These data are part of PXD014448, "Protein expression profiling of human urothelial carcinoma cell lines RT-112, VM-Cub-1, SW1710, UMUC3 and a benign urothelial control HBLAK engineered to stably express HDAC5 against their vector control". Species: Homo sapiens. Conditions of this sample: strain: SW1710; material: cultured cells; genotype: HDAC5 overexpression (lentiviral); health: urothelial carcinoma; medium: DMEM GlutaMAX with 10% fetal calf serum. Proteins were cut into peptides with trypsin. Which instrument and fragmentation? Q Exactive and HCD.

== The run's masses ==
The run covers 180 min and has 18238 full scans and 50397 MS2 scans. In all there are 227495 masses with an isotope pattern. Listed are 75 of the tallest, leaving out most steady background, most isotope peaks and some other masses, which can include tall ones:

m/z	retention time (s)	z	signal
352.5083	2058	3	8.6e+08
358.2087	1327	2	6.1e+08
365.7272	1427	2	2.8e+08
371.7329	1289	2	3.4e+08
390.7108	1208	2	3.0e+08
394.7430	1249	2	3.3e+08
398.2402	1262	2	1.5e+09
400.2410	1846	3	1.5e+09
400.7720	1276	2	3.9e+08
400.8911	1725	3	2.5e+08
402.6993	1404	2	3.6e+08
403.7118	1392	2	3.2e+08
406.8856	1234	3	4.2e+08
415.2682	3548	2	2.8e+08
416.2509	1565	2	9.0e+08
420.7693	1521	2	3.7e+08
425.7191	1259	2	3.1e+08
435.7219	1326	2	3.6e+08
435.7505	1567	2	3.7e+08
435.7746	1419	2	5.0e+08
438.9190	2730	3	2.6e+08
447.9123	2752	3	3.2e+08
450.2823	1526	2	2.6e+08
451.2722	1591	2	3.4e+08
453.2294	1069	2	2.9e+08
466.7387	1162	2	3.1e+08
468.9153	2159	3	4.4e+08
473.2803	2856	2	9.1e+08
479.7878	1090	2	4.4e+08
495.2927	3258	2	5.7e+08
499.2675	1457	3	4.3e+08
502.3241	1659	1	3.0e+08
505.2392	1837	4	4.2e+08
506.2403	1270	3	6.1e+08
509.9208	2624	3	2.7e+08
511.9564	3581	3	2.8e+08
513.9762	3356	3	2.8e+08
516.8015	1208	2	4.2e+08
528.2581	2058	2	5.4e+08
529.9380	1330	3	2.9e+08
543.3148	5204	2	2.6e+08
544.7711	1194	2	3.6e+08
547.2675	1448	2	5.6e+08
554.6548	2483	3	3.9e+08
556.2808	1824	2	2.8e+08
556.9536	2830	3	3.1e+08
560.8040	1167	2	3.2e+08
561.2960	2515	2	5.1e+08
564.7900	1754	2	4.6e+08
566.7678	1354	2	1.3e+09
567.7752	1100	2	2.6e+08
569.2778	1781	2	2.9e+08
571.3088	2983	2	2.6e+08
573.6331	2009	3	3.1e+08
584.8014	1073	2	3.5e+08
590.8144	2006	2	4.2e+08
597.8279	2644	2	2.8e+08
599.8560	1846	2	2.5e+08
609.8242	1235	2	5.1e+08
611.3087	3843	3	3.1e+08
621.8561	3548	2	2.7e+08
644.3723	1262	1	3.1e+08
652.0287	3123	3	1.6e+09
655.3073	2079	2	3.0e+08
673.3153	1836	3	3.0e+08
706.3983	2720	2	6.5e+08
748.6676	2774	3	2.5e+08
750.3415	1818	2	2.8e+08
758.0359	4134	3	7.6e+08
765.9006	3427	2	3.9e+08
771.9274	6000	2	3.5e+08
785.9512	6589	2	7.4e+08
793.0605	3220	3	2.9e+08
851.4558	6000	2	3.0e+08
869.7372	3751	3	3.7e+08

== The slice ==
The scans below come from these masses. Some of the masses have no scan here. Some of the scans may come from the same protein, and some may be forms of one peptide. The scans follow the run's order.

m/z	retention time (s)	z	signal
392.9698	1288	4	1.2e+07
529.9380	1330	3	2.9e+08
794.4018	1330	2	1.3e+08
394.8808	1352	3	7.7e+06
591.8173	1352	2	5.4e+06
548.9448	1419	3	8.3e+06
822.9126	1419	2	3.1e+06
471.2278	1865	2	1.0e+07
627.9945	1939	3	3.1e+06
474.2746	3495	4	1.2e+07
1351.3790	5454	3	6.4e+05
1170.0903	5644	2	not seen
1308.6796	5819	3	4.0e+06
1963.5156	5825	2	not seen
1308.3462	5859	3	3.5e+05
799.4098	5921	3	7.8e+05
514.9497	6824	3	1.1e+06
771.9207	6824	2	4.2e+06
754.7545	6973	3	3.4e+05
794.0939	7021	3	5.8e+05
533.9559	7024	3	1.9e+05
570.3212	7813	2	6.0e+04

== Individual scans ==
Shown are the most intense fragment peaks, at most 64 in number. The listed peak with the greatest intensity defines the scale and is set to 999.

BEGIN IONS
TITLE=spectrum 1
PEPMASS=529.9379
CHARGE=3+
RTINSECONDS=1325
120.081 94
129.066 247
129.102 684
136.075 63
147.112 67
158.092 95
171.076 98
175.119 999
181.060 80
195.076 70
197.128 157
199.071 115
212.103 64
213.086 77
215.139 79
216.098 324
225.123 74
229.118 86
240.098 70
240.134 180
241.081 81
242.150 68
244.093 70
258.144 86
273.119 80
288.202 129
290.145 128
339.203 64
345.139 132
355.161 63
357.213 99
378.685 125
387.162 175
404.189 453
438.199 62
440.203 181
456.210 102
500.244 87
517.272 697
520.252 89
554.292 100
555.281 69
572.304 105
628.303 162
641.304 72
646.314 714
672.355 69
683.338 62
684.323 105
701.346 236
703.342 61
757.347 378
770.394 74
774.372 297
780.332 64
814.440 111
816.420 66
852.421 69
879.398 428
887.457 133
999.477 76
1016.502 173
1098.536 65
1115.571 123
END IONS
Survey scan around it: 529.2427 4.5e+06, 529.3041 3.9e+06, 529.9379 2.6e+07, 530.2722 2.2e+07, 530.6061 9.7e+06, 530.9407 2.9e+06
Fragment annotation:
y1	175.119
y2	290.145
y3	404.189
y4	517.272
y5	646.314
y6	774.372
y7	887.457
y8	1016.502
y9	1115.571
b2	216.098
b3	345.139
b5	572.304
b6	701.346
y1-NH3	158.092
y2-NH3	273.119
y3-NH3	387.162
y4-NH3	500.244
y5-H2O	628.303
y6-NH3	757.347
y6-H2O 2+	378.685
y8-NH3	999.477
y9-NH3	1098.536
b2-NH3	199.071
b4-NH3	456.210
b5-H2O	554.292
b5-NH3	555.281
b6-H2O	683.338
b6-NH3	684.323
internal VE	229.118
internal EK-H2O	240.134
internal LQ	242.150
internal NE	244.093
internal EK	258.144
internal EKV-H2O	339.203
internal EKV	357.213
ID: TNEKVELQELNDR (prob. 0.99)
Protein: Vimentin (VIM, P08670) (or a close relative)

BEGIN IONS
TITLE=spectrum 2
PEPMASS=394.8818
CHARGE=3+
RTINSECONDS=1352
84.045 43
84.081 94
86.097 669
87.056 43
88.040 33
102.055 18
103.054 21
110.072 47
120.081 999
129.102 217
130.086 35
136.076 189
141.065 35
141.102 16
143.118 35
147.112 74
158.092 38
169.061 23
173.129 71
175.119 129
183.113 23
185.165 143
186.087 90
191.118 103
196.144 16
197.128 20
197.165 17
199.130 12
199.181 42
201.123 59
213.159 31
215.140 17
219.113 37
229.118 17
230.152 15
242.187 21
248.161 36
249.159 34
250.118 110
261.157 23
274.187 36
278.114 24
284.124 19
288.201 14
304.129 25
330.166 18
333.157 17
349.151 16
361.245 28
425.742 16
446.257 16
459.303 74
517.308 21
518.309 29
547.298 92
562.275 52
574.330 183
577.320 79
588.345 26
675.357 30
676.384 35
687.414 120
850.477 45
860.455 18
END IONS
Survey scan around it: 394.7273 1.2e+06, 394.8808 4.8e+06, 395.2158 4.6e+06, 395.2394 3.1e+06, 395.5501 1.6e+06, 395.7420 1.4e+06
Fragment annotation:
y1	175.119
y2	274.187
y3	459.303
y4	574.330
y5	687.414
y6	850.477
y6 2+	425.742
b2	219.113
b3	333.157
y1-NH3	158.092
a2	191.118
internal AN	186.087
internal ID-CO	201.123
internal ID	229.118
internal NY-CO	250.118
internal NY	278.114
internal ANY	349.151
immonium L/I	86.097
immonium N	87.056
immonium D	88.040
immonium F	120.081
immonium Y	136.076
ID: FANYIDK(+57.02)VR (prob. 0.90)
Protein: Vimentin (VIM, P08670)

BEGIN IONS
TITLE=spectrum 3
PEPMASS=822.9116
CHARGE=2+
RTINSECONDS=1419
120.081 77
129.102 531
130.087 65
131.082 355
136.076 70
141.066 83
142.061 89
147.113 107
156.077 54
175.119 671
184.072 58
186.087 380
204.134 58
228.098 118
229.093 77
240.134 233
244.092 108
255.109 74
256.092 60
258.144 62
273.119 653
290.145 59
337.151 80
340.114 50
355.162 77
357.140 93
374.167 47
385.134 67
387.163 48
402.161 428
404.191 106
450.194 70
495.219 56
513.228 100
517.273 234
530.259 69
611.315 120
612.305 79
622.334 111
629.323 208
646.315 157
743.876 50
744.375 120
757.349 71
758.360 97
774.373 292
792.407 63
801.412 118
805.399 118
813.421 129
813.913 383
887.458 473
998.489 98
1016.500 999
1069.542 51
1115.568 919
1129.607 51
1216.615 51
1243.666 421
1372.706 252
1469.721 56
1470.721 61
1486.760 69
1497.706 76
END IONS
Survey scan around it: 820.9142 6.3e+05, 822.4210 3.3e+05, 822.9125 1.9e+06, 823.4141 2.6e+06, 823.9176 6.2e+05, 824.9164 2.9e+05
Against scan 1, this peptide measures about 57.02 Da heavier. Shared peaks include that scan's y2, y3, y4, y5, y6, y7, y8 and y9. Moved by the same mass: scan 1's b2 to 273.119, b3 to 402.161, b5 to 629.323, b6 to 758.360.
Fragment annotation:
y1	175.119
y2	290.145
y3	404.191
y4	517.273
y5	646.315
y6	774.373
y7	887.458
y8	1016.500
y9	1115.568
y10	1243.666
y10 2+	622.334
y11	1372.706
y12	1486.760
y12 2+	743.876
b2	273.119
b3	402.161
b4	530.259
b5	629.323
b6	758.360
b12	1470.721
y3-NH3	387.163
y6-NH3	757.349
y8-H2O	998.489
y12-NH3	1469.721
b2-H2O	255.109
b2-NH3	256.092
b3-NH3	385.134
b4-NH3	513.228
b5-H2O	611.315
b5-NH3	612.305
a1	131.082
a3	374.167
precursor-H2O 2+	813.913
internal EK-H2O	240.134
internal NE	244.092
internal EK	258.144
ID: (+57.02)-TNEKVELQELNDR (prob. 0.85)
Protein: Vimentin (VIM, P08670) (or a close relative)

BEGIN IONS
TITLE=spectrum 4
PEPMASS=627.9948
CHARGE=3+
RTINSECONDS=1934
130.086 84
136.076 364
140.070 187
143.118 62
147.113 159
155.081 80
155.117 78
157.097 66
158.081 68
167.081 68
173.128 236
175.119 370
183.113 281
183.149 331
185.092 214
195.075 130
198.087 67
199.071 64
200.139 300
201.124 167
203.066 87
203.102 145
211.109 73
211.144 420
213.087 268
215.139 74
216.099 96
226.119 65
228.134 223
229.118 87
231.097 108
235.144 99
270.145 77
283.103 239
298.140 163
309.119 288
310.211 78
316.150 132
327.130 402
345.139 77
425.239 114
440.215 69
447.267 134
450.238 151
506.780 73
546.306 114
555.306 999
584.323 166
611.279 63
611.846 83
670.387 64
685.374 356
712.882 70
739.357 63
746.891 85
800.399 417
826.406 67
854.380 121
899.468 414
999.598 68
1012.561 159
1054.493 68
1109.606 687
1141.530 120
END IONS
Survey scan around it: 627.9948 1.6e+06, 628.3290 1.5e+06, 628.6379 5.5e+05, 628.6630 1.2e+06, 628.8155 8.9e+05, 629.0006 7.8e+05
Fragment annotation:
y1	175.119
y3	447.267
y4	584.323
y5	685.374
y6	800.399
y7	899.468
y7 2+	450.238
y8	1012.561
y8 2+	506.780
y9	1109.606
y9 2+	555.306
y10 2+	611.846
y12 2+	712.882
b2	231.097
b3	345.139
y9-H2O 2+	546.306
b2-H2O	213.087
b3-H2O	327.130
b4-H2O	440.215
a2	203.102
internal SL-CO	173.128
internal SL-H2O	183.113
internal LP-CO	183.149
internal TN-H2O	198.087
internal NL-CO	200.139
internal SL	201.124
internal DS	203.066
internal LP	211.144
internal TN	216.099
internal NL	228.134
internal LD	229.118
internal LDS-H2O	298.140
internal PLV	310.211
internal LDS	316.150
internal PLVD	425.239
ID: ETNLDSLPLVDTHSK(+57.02)R (prob. 0.70)
Protein: Vimentin (VIM, P08670), if the peptide is right

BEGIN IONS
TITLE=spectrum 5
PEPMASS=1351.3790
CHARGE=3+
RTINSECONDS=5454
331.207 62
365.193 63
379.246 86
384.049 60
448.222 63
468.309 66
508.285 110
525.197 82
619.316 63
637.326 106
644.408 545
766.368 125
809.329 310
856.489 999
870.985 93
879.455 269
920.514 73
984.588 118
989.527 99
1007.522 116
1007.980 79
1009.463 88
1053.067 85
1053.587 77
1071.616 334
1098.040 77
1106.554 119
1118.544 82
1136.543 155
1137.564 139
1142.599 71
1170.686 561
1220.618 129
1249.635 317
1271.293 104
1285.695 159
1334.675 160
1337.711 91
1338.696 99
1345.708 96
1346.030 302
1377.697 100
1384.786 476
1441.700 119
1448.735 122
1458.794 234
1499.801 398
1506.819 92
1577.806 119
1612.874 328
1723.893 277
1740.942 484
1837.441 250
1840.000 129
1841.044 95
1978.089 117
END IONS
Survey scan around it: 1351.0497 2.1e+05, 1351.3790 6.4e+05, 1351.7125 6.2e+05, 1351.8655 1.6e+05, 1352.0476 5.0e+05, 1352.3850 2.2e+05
Fragment annotation:
y6	644.408
y8	856.489
y9	984.588
y10	1071.616
y11	1170.686
y12	1285.695
y13	1384.786
y14	1499.801
y15	1612.874
y16	1740.942
y16 2+	870.985
y17	1840.000
y17 2+	920.514
y19 2+	1053.067
y24 2+	1337.711
b3	379.246
b4	508.285
b5	637.326
b6	766.368
b7	879.455
b8	1007.522
b9	1136.543
b10	1249.635
b11	1377.697
b12	1448.735
b18 2+	1106.554
y10-H2O	1053.587
y16-NH3	1723.893
y28-H2O 2+	1577.806
b5-H2O	619.316
b9-H2O	1118.544
b18-NH3 2+	1098.040
internal QHV	365.193
internal HEEE	525.197
ID: KLHEEEIQELQAQIQEQHVQIDVDVSKPDLTAALR isolated at M+1 (prob. 0.80); KLHEEEIQELQAQIQ(+0.98)EQHVQIDVDVSKPDLTAALR (prob. 0.05)
Protein: Vimentin (VIM, P08670)

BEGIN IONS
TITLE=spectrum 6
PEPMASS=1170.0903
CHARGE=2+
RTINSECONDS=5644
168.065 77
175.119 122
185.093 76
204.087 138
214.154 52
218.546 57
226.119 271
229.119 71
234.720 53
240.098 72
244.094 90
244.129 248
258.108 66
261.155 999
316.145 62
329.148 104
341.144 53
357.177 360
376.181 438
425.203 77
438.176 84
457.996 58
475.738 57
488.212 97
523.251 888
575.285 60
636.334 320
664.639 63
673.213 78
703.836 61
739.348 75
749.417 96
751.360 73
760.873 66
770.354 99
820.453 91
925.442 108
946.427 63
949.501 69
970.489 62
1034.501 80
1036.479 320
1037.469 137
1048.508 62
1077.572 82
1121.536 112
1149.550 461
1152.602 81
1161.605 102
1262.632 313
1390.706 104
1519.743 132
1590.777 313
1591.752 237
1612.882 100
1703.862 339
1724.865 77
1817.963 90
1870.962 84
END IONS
Fragment annotation:
y2	261.155
y3	376.181
y4	523.251
y5	636.334
y6	749.417
y7	820.453
y8	949.501
y9	1077.572
b2	229.119
b3	357.177
b9	1036.479
b10	1149.550
b10 2+	575.285
b11	1262.632
b12	1390.706
b13	1519.743
b14	1590.777
b15	1703.862
y2-NH3	244.129
b13-H2O 2+	751.360
precursor-NH3 2+	1161.605
internal QE-H2O	240.098
internal DQ	244.094
internal QE	258.108
internal QEA	329.148
internal GDHQ	438.176
ID: IDQLEGDHQLIQEALIFDNK (prob. 0.90)
Protein: Alpha-actinin-1 (ACTN1, P12814)

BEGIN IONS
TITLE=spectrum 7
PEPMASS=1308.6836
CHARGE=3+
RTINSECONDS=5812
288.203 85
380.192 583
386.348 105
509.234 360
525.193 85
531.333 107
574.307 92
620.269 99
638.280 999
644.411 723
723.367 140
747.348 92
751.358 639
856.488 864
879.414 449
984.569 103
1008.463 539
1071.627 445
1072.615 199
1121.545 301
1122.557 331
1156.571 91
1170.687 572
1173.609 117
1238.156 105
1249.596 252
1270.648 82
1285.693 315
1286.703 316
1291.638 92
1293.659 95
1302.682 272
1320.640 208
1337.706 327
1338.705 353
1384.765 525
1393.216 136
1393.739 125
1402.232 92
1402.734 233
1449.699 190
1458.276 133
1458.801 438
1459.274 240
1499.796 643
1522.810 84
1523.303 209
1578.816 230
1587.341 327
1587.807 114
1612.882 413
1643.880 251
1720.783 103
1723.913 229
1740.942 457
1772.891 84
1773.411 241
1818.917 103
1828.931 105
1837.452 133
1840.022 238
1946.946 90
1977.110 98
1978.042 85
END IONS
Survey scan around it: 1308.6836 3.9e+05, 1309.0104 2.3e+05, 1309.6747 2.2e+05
Fragment annotation:
y2	288.203
y5	531.333
y6	644.411
y8	856.488
y9	984.569
y10	1071.627
y11	1170.687
y12	1285.693
y13	1384.765
y14	1499.796
y15	1612.882
y16	1740.942
y17	1840.022
y18	1977.110
y22 2+	1238.156
y23 2+	1302.682
y25 2+	1402.232
y26 2+	1458.801
y27 2+	1523.303
y28 2+	1587.341
y29 2+	1643.880
y31 2+	1772.891
y32 2+	1837.452
b3	380.192
b4	509.234
b5	638.280
b6	751.358
b7	879.414
b8	1008.463
b9	1121.545
b10	1249.596
b11	1320.640
b12	1449.699
b19 2+	1156.571
b32 2+	1818.917
y16-NH3	1723.913
y23-H2O 2+	1293.659
y25-H2O 2+	1393.216
y25-NH3 2+	1393.739
y28-NH3 2+	1578.816
y32-NH3 2+	1828.931
b5-H2O	620.269
a6	723.367
internal HEEE	525.193
b9 isotope	1122.557
y12 isotope	1286.703
y25 2+ isotope	1402.734
ID: LHEEEIQELQAQ(+0.98)IQEQHVQIDVDVSKPDLTAALR (prob. 0.55); LHEEEIQELQAQIQEQHVQIDVDVSKPDLTAALR isolated at M+1 (prob. 0.30)
Protein: Vimentin (VIM, P08670)

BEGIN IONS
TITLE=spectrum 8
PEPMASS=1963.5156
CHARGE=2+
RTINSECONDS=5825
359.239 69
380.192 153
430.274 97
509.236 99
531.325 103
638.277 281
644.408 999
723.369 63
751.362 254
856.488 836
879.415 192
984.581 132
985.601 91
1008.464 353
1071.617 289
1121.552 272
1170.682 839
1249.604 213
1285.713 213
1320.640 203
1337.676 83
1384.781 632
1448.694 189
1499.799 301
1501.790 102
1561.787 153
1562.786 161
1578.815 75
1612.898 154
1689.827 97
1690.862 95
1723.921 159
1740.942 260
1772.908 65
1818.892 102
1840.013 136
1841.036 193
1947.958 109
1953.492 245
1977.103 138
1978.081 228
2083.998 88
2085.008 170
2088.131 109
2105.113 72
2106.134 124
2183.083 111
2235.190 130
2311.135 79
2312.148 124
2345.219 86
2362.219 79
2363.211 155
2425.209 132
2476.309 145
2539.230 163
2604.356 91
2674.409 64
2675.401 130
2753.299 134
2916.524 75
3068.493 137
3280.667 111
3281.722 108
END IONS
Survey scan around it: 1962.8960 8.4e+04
Fragment annotation:
y3	359.239
y4	430.274
y5	531.325
y6	644.408
y8	856.488
y9	984.581
y10	1071.617
y11	1170.682
y12	1285.713
y13	1384.781
y14	1499.799
y15	1612.898
y16	1740.942
y17	1840.013
y18	1977.103
y19	2105.113
y21	2362.219
y24	2674.409
b3	380.192
b4	509.236
b5	638.277
b6	751.362
b7	879.415
b8	1008.464
b9	1121.552
b10	1249.604
b11	1320.640
b12	1448.694
b13	1561.787
b14	1689.827
b15	1818.892
b17	2083.998
b18	2183.083
b19	2311.135
b21	2539.230
b23	2753.299
y16-NH3	1723.921
y19-NH3	2088.131
y21-NH3	2345.219
a6	723.369
precursor-NH3 2+	1953.492
b13 isotope	1562.786
b17 isotope	2085.008
y19 isotope	2106.134
b19 isotope	2312.148
y21 isotope	2363.211
y24 isotope	2675.401
ID: LHEEEIQELQAQIQEQHVQIDVDVSKPDLTAALR isolated at M+3 (prob. 0.99)
Protein: Vimentin (VIM, P08670)

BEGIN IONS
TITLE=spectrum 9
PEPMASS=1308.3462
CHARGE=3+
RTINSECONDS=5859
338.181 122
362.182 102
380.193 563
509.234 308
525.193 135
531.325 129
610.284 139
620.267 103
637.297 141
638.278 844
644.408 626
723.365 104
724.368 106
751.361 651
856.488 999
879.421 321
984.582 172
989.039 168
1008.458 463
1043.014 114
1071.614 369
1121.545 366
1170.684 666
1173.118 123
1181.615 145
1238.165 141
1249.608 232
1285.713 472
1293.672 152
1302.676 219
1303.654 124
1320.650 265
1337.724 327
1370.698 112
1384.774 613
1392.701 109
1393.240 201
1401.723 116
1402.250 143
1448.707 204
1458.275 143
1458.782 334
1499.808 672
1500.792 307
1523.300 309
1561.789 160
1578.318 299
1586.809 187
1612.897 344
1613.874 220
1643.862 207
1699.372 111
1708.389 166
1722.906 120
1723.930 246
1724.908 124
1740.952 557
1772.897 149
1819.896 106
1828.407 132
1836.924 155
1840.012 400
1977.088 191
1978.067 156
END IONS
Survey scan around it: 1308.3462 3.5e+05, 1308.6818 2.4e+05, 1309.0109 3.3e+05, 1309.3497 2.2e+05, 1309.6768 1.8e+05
Fragment annotation:
y5	531.325
y6	644.408
y8	856.488
y9	984.582
y10	1071.614
y11	1170.684
y12	1285.713
y13	1384.774
y14	1499.808
y15	1612.897
y16	1740.952
y17	1840.012
y18	1977.088
y18 2+	989.039
y21 2+	1181.615
y22 2+	1238.165
y24 2+	1337.724
y25 2+	1401.723
y26 2+	1458.275
y32 2+	1836.924
b3	380.193
b4	509.234
b5	638.278
b6	751.361
b7	879.421
b8	1008.458
b9	1121.545
b10	1249.608
b11	1320.650
b12	1448.707
b13	1561.789
y16-NH3	1723.930
y21-NH3 2+	1173.118
y23-NH3 2+	1293.672
y25-NH3 2+	1393.240
y28-NH3 2+	1578.318
y30-NH3 2+	1699.372
y32-NH3 2+	1828.407
b3-H2O	362.182
b5-H2O	620.267
a5	610.284
a6	723.365
precursor-NH3 3+	1302.676
internal HEEE	525.193
y26 2+ isotope	1458.782
ID: LHEEEIQELQAQIQEQHVQIDVDVSKPDLTAALR (prob. 0.99)
Protein: Vimentin (VIM, P08670)

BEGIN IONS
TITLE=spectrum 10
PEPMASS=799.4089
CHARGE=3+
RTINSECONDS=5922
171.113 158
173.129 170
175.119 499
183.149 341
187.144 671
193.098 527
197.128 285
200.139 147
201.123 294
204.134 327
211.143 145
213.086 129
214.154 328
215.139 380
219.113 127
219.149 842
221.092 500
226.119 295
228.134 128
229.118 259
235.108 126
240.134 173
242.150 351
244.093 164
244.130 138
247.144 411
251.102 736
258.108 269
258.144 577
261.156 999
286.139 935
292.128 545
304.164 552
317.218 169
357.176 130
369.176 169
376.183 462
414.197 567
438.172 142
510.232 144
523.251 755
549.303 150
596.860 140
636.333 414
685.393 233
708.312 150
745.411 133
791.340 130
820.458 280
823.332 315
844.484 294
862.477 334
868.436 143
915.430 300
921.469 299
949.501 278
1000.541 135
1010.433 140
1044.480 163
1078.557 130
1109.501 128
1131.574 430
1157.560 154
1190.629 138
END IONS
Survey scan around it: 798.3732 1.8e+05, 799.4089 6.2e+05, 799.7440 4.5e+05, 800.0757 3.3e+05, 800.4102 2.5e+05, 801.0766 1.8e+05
Compared with scan 6, this peptide measures about 57.04 Da heavier. Shared peaks include scan 6's y2, y3, y4, y5, y7 and y8.
Fragment annotation:
y2	261.156
y3	376.183
y4	523.251
y5	636.333
y7	820.458
y8	949.501
y10	1190.629
b1	171.113
b2	286.139
b3	414.197
y2-NH3	244.130
a2	258.144
internal DQL	357.176
internal GDHQ	438.172
ID: (+57.02)-IDQLEGDHQLIQEALIFDNK (prob. 0.90)
Protein: Alpha-actinin-1 (ACTN1, P12814)

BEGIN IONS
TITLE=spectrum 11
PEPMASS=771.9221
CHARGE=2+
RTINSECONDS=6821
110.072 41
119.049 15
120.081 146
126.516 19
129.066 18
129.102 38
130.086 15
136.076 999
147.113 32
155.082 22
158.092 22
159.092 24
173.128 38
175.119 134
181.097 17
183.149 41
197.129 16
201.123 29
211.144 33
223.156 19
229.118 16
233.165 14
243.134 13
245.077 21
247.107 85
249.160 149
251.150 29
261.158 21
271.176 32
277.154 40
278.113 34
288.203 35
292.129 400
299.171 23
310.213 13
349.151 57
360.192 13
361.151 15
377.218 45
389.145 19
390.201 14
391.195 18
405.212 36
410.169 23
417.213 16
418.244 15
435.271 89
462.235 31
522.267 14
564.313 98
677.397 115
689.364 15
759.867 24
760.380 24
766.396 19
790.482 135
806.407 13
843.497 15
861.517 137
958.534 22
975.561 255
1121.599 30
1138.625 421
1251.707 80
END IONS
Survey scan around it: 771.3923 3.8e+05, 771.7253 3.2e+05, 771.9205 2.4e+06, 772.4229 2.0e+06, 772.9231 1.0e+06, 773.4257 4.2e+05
Fragment annotation:
y1	175.119
y2	288.203
y3	435.271
y4	564.313
y5	677.397
y6	790.482
y7	861.517
y8	975.561
y9	1138.625
y10	1251.707
b2	129.066
b3	292.129
b4	405.212
y1-NH3	158.092
y2-NH3	271.176
y3-NH3	418.244
y8-NH3	958.534
y9-NH3	1121.599
a4	377.218
internal FI-CO	233.165
internal IE	243.134
internal YI-CO	249.160
internal FI	261.158
internal YI	277.154
internal YN	278.113
internal NAL	299.171
internal YNA	349.151
internal IEF	390.201
internal IYN	391.195
internal IYNA	462.235
immonium F	120.081
immonium Y	136.076
ID: GAYIYNALIEFIR (prob. 0.99)
Protein: Threonine--tRNA ligase 1, cytoplasmic (TARS1, P26639)

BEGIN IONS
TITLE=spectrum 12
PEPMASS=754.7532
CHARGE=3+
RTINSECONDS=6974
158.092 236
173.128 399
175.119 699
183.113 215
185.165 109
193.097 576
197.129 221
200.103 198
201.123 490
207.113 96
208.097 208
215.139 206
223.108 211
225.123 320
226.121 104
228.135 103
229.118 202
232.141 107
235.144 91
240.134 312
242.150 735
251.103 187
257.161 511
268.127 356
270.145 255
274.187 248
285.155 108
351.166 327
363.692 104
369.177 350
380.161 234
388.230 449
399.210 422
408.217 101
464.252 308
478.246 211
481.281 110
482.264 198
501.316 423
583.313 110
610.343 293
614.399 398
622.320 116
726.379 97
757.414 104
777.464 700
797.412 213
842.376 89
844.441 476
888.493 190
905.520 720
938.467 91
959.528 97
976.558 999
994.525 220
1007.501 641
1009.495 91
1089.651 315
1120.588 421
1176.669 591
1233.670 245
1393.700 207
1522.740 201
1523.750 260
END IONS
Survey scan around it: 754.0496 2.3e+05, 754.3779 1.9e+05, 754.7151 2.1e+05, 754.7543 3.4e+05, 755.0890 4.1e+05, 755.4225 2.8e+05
Fragment annotation:
y1	175.119
y2	274.187
y3	388.230
y4	501.316
y5	614.399
y6	777.464
y7	905.520
y8	976.558
y9	1089.651
y10	1176.669
b2	285.155
y7-NH3	888.493
y8-NH3	959.528
b2-NH3	268.127
b3-NH3	369.177
b4-H2O	481.281
b4-NH3	482.264
b5-NH3	583.313
b7-H2O	726.379
b8-H2O	797.412
a1	158.092
a2	257.161
internal VT-CO	173.128
internal VT-H2O	183.113
internal TI-H2O	197.129
internal AQ	200.103
internal VT	201.123
internal TI	215.139
internal IN	228.135
ID: (+57.02)-QVTITGSAASISLAQYLINVR (prob. 0.45)
Protein: Poly(rC)-binding protein 2 (PCBP2, Q15366), if the peptide is right

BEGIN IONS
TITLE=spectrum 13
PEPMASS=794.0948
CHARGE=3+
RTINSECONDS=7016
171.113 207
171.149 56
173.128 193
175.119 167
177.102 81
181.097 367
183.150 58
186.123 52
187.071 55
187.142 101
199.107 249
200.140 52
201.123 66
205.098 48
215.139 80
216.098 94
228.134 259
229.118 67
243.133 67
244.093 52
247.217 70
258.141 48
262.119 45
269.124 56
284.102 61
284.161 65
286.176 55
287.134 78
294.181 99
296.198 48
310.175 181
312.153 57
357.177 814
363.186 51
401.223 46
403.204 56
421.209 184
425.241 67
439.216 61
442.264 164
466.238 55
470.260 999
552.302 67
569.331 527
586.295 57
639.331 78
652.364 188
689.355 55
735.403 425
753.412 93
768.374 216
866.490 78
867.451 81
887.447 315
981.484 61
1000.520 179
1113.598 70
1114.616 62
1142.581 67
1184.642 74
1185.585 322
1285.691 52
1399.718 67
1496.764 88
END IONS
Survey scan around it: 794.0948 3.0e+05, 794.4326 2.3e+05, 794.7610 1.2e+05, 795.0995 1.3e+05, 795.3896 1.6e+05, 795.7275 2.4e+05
Fragment annotation:
y2	310.175
y3	439.216
y5	639.331
y6	768.374
y7	867.451
y8	981.484
y10	1185.585
y12	1399.718
y13	1496.764
b1	171.113
b2	228.134
b3	357.177
b4	470.260
b5	569.331
y3-H2O	421.209
b6-H2O	652.364
b7-H2O	753.412
b8-H2O	866.490
a2	200.140
a4	442.264
internal VT-CO	173.128
internal GF-CO	177.102
internal PT-H2O	181.097
internal GE	187.071
internal TI-CO	187.142
internal PT	199.107
internal VT	201.123
internal GF	205.098
internal TI	215.139
internal VE	229.118
internal EI	243.133
internal FN	262.119
ID: (+57.02)-LGEIVTTIPTIGFNVETVEYK (prob. 0.90)
Protein: ADP-ribosylation factor 1 (ARF1, P84077) (or a close relative)

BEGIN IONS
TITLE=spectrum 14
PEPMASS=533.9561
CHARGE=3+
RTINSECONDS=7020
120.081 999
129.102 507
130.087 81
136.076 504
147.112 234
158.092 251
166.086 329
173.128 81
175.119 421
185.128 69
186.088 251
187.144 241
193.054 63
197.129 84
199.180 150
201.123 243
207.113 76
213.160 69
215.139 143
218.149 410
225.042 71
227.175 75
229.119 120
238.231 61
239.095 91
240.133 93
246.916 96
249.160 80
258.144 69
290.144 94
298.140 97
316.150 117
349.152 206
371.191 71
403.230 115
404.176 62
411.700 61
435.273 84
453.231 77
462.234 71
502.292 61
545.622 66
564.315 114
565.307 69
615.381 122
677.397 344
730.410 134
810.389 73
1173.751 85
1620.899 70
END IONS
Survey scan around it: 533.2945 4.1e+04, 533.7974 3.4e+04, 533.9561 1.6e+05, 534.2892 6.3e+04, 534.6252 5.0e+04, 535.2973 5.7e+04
Compared with scan 11, this peptide measures about 57.02 Da heavier. The peaks in common include that scan's y1, y3, y4 and y5. Moved by the same mass: scan 11's b2 to 186.088, b3 to 349.152, b4 to 462.234.
Fragment annotation:
y1	175.119
y3	435.273
y4	564.315
y5	677.397
b2	186.088
b3	349.152
b4	462.234
a2	158.092
internal AL	185.128
internal LI-CO	199.180
internal LI	227.175
immonium F	120.081
immonium Y	136.076
ID: (+57.02)-GAYIYNALIEFIR (prob. 0.70)
Protein: Threonine--tRNA ligase 1, cytoplasmic (TARS1, P26639), if the peptide is right

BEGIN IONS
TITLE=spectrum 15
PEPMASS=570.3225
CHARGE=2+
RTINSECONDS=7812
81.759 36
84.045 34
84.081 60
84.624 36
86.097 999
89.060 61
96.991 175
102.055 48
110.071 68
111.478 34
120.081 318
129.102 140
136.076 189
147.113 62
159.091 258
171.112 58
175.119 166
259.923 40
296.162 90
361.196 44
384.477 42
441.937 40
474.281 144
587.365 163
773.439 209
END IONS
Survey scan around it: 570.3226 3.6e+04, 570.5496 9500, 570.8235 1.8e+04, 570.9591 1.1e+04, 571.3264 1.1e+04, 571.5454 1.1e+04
Fragment annotation:
y1	175.119
y2	361.196
y3	474.281
y4	587.365
y5	773.439
b3	296.162
a1	84.045
immonium L/I	86.097
immonium W	159.091
ID: (-17.03)-QALAWLLWR (prob. 0.99)
Protein: Transcription termination factor 2 (TTF2, Q9UNY4)

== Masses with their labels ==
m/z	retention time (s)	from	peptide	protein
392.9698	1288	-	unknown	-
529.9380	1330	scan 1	TNEKVELQELNDR	VIM (or a close relative)
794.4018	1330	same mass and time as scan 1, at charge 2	TNEKVELQELNDR	VIM (or a close relative)
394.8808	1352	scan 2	FANYIDK(+57.02)VR	VIM
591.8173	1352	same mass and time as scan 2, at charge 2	FANYIDK(+57.02)VR	VIM
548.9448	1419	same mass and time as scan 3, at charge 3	(+57.02)-TNEKVELQELNDR	VIM (or a close relative)
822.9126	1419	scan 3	(+57.02)-TNEKVELQELNDR	VIM (or a close relative)
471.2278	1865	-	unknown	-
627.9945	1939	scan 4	ETNLDSLPLVDTHSK(+57.02)R (uncertain)	VIM, if the peptide is right
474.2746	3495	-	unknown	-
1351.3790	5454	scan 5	KLHEEEIQELQAQIQEQHVQIDVDVSKPDLTAALR isolated at M+1 (modification uncertain)	VIM
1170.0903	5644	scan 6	IDQLEGDHQLIQEALIFDNK	ACTN1
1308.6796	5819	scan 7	LHEEEIQELQAQ(+0.98)IQEQHVQIDVDVSKPDLTAALR (modification uncertain)	VIM
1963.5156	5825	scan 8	LHEEEIQELQAQIQEQHVQIDVDVSKPDLTAALR isolated at M+3	VIM
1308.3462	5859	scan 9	LHEEEIQELQAQIQEQHVQIDVDVSKPDLTAALR	VIM
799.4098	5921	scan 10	(+57.02)-IDQLEGDHQLIQEALIFDNK	ACTN1
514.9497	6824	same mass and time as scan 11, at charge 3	GAYIYNALIEFIR	TARS1
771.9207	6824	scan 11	GAYIYNALIEFIR	TARS1
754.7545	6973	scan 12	(+57.02)-QVTITGSAASISLAQYLINVR (only a guess)	PCBP2, if the peptide is right
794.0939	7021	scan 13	(+57.02)-LGEIVTTIPTIGFNVETVEYK	ARF1 (or a close relative)
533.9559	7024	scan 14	(+57.02)-GAYIYNALIEFIR (uncertain)	TARS1, if the peptide is right
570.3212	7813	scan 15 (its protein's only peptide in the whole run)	(-17.03)-QALAWLLWR	TTF2 (rests on one peptide)

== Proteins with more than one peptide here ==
- Scans 1, 2, 3, 5, 7, 8 and 9: 4 peptides of Vimentin (VIM, P08670). These scans cover residues 101-122 and 236-270 of its 466 residues. 1 of the peptides could also come from a close relative. Scan 4 may belong here too.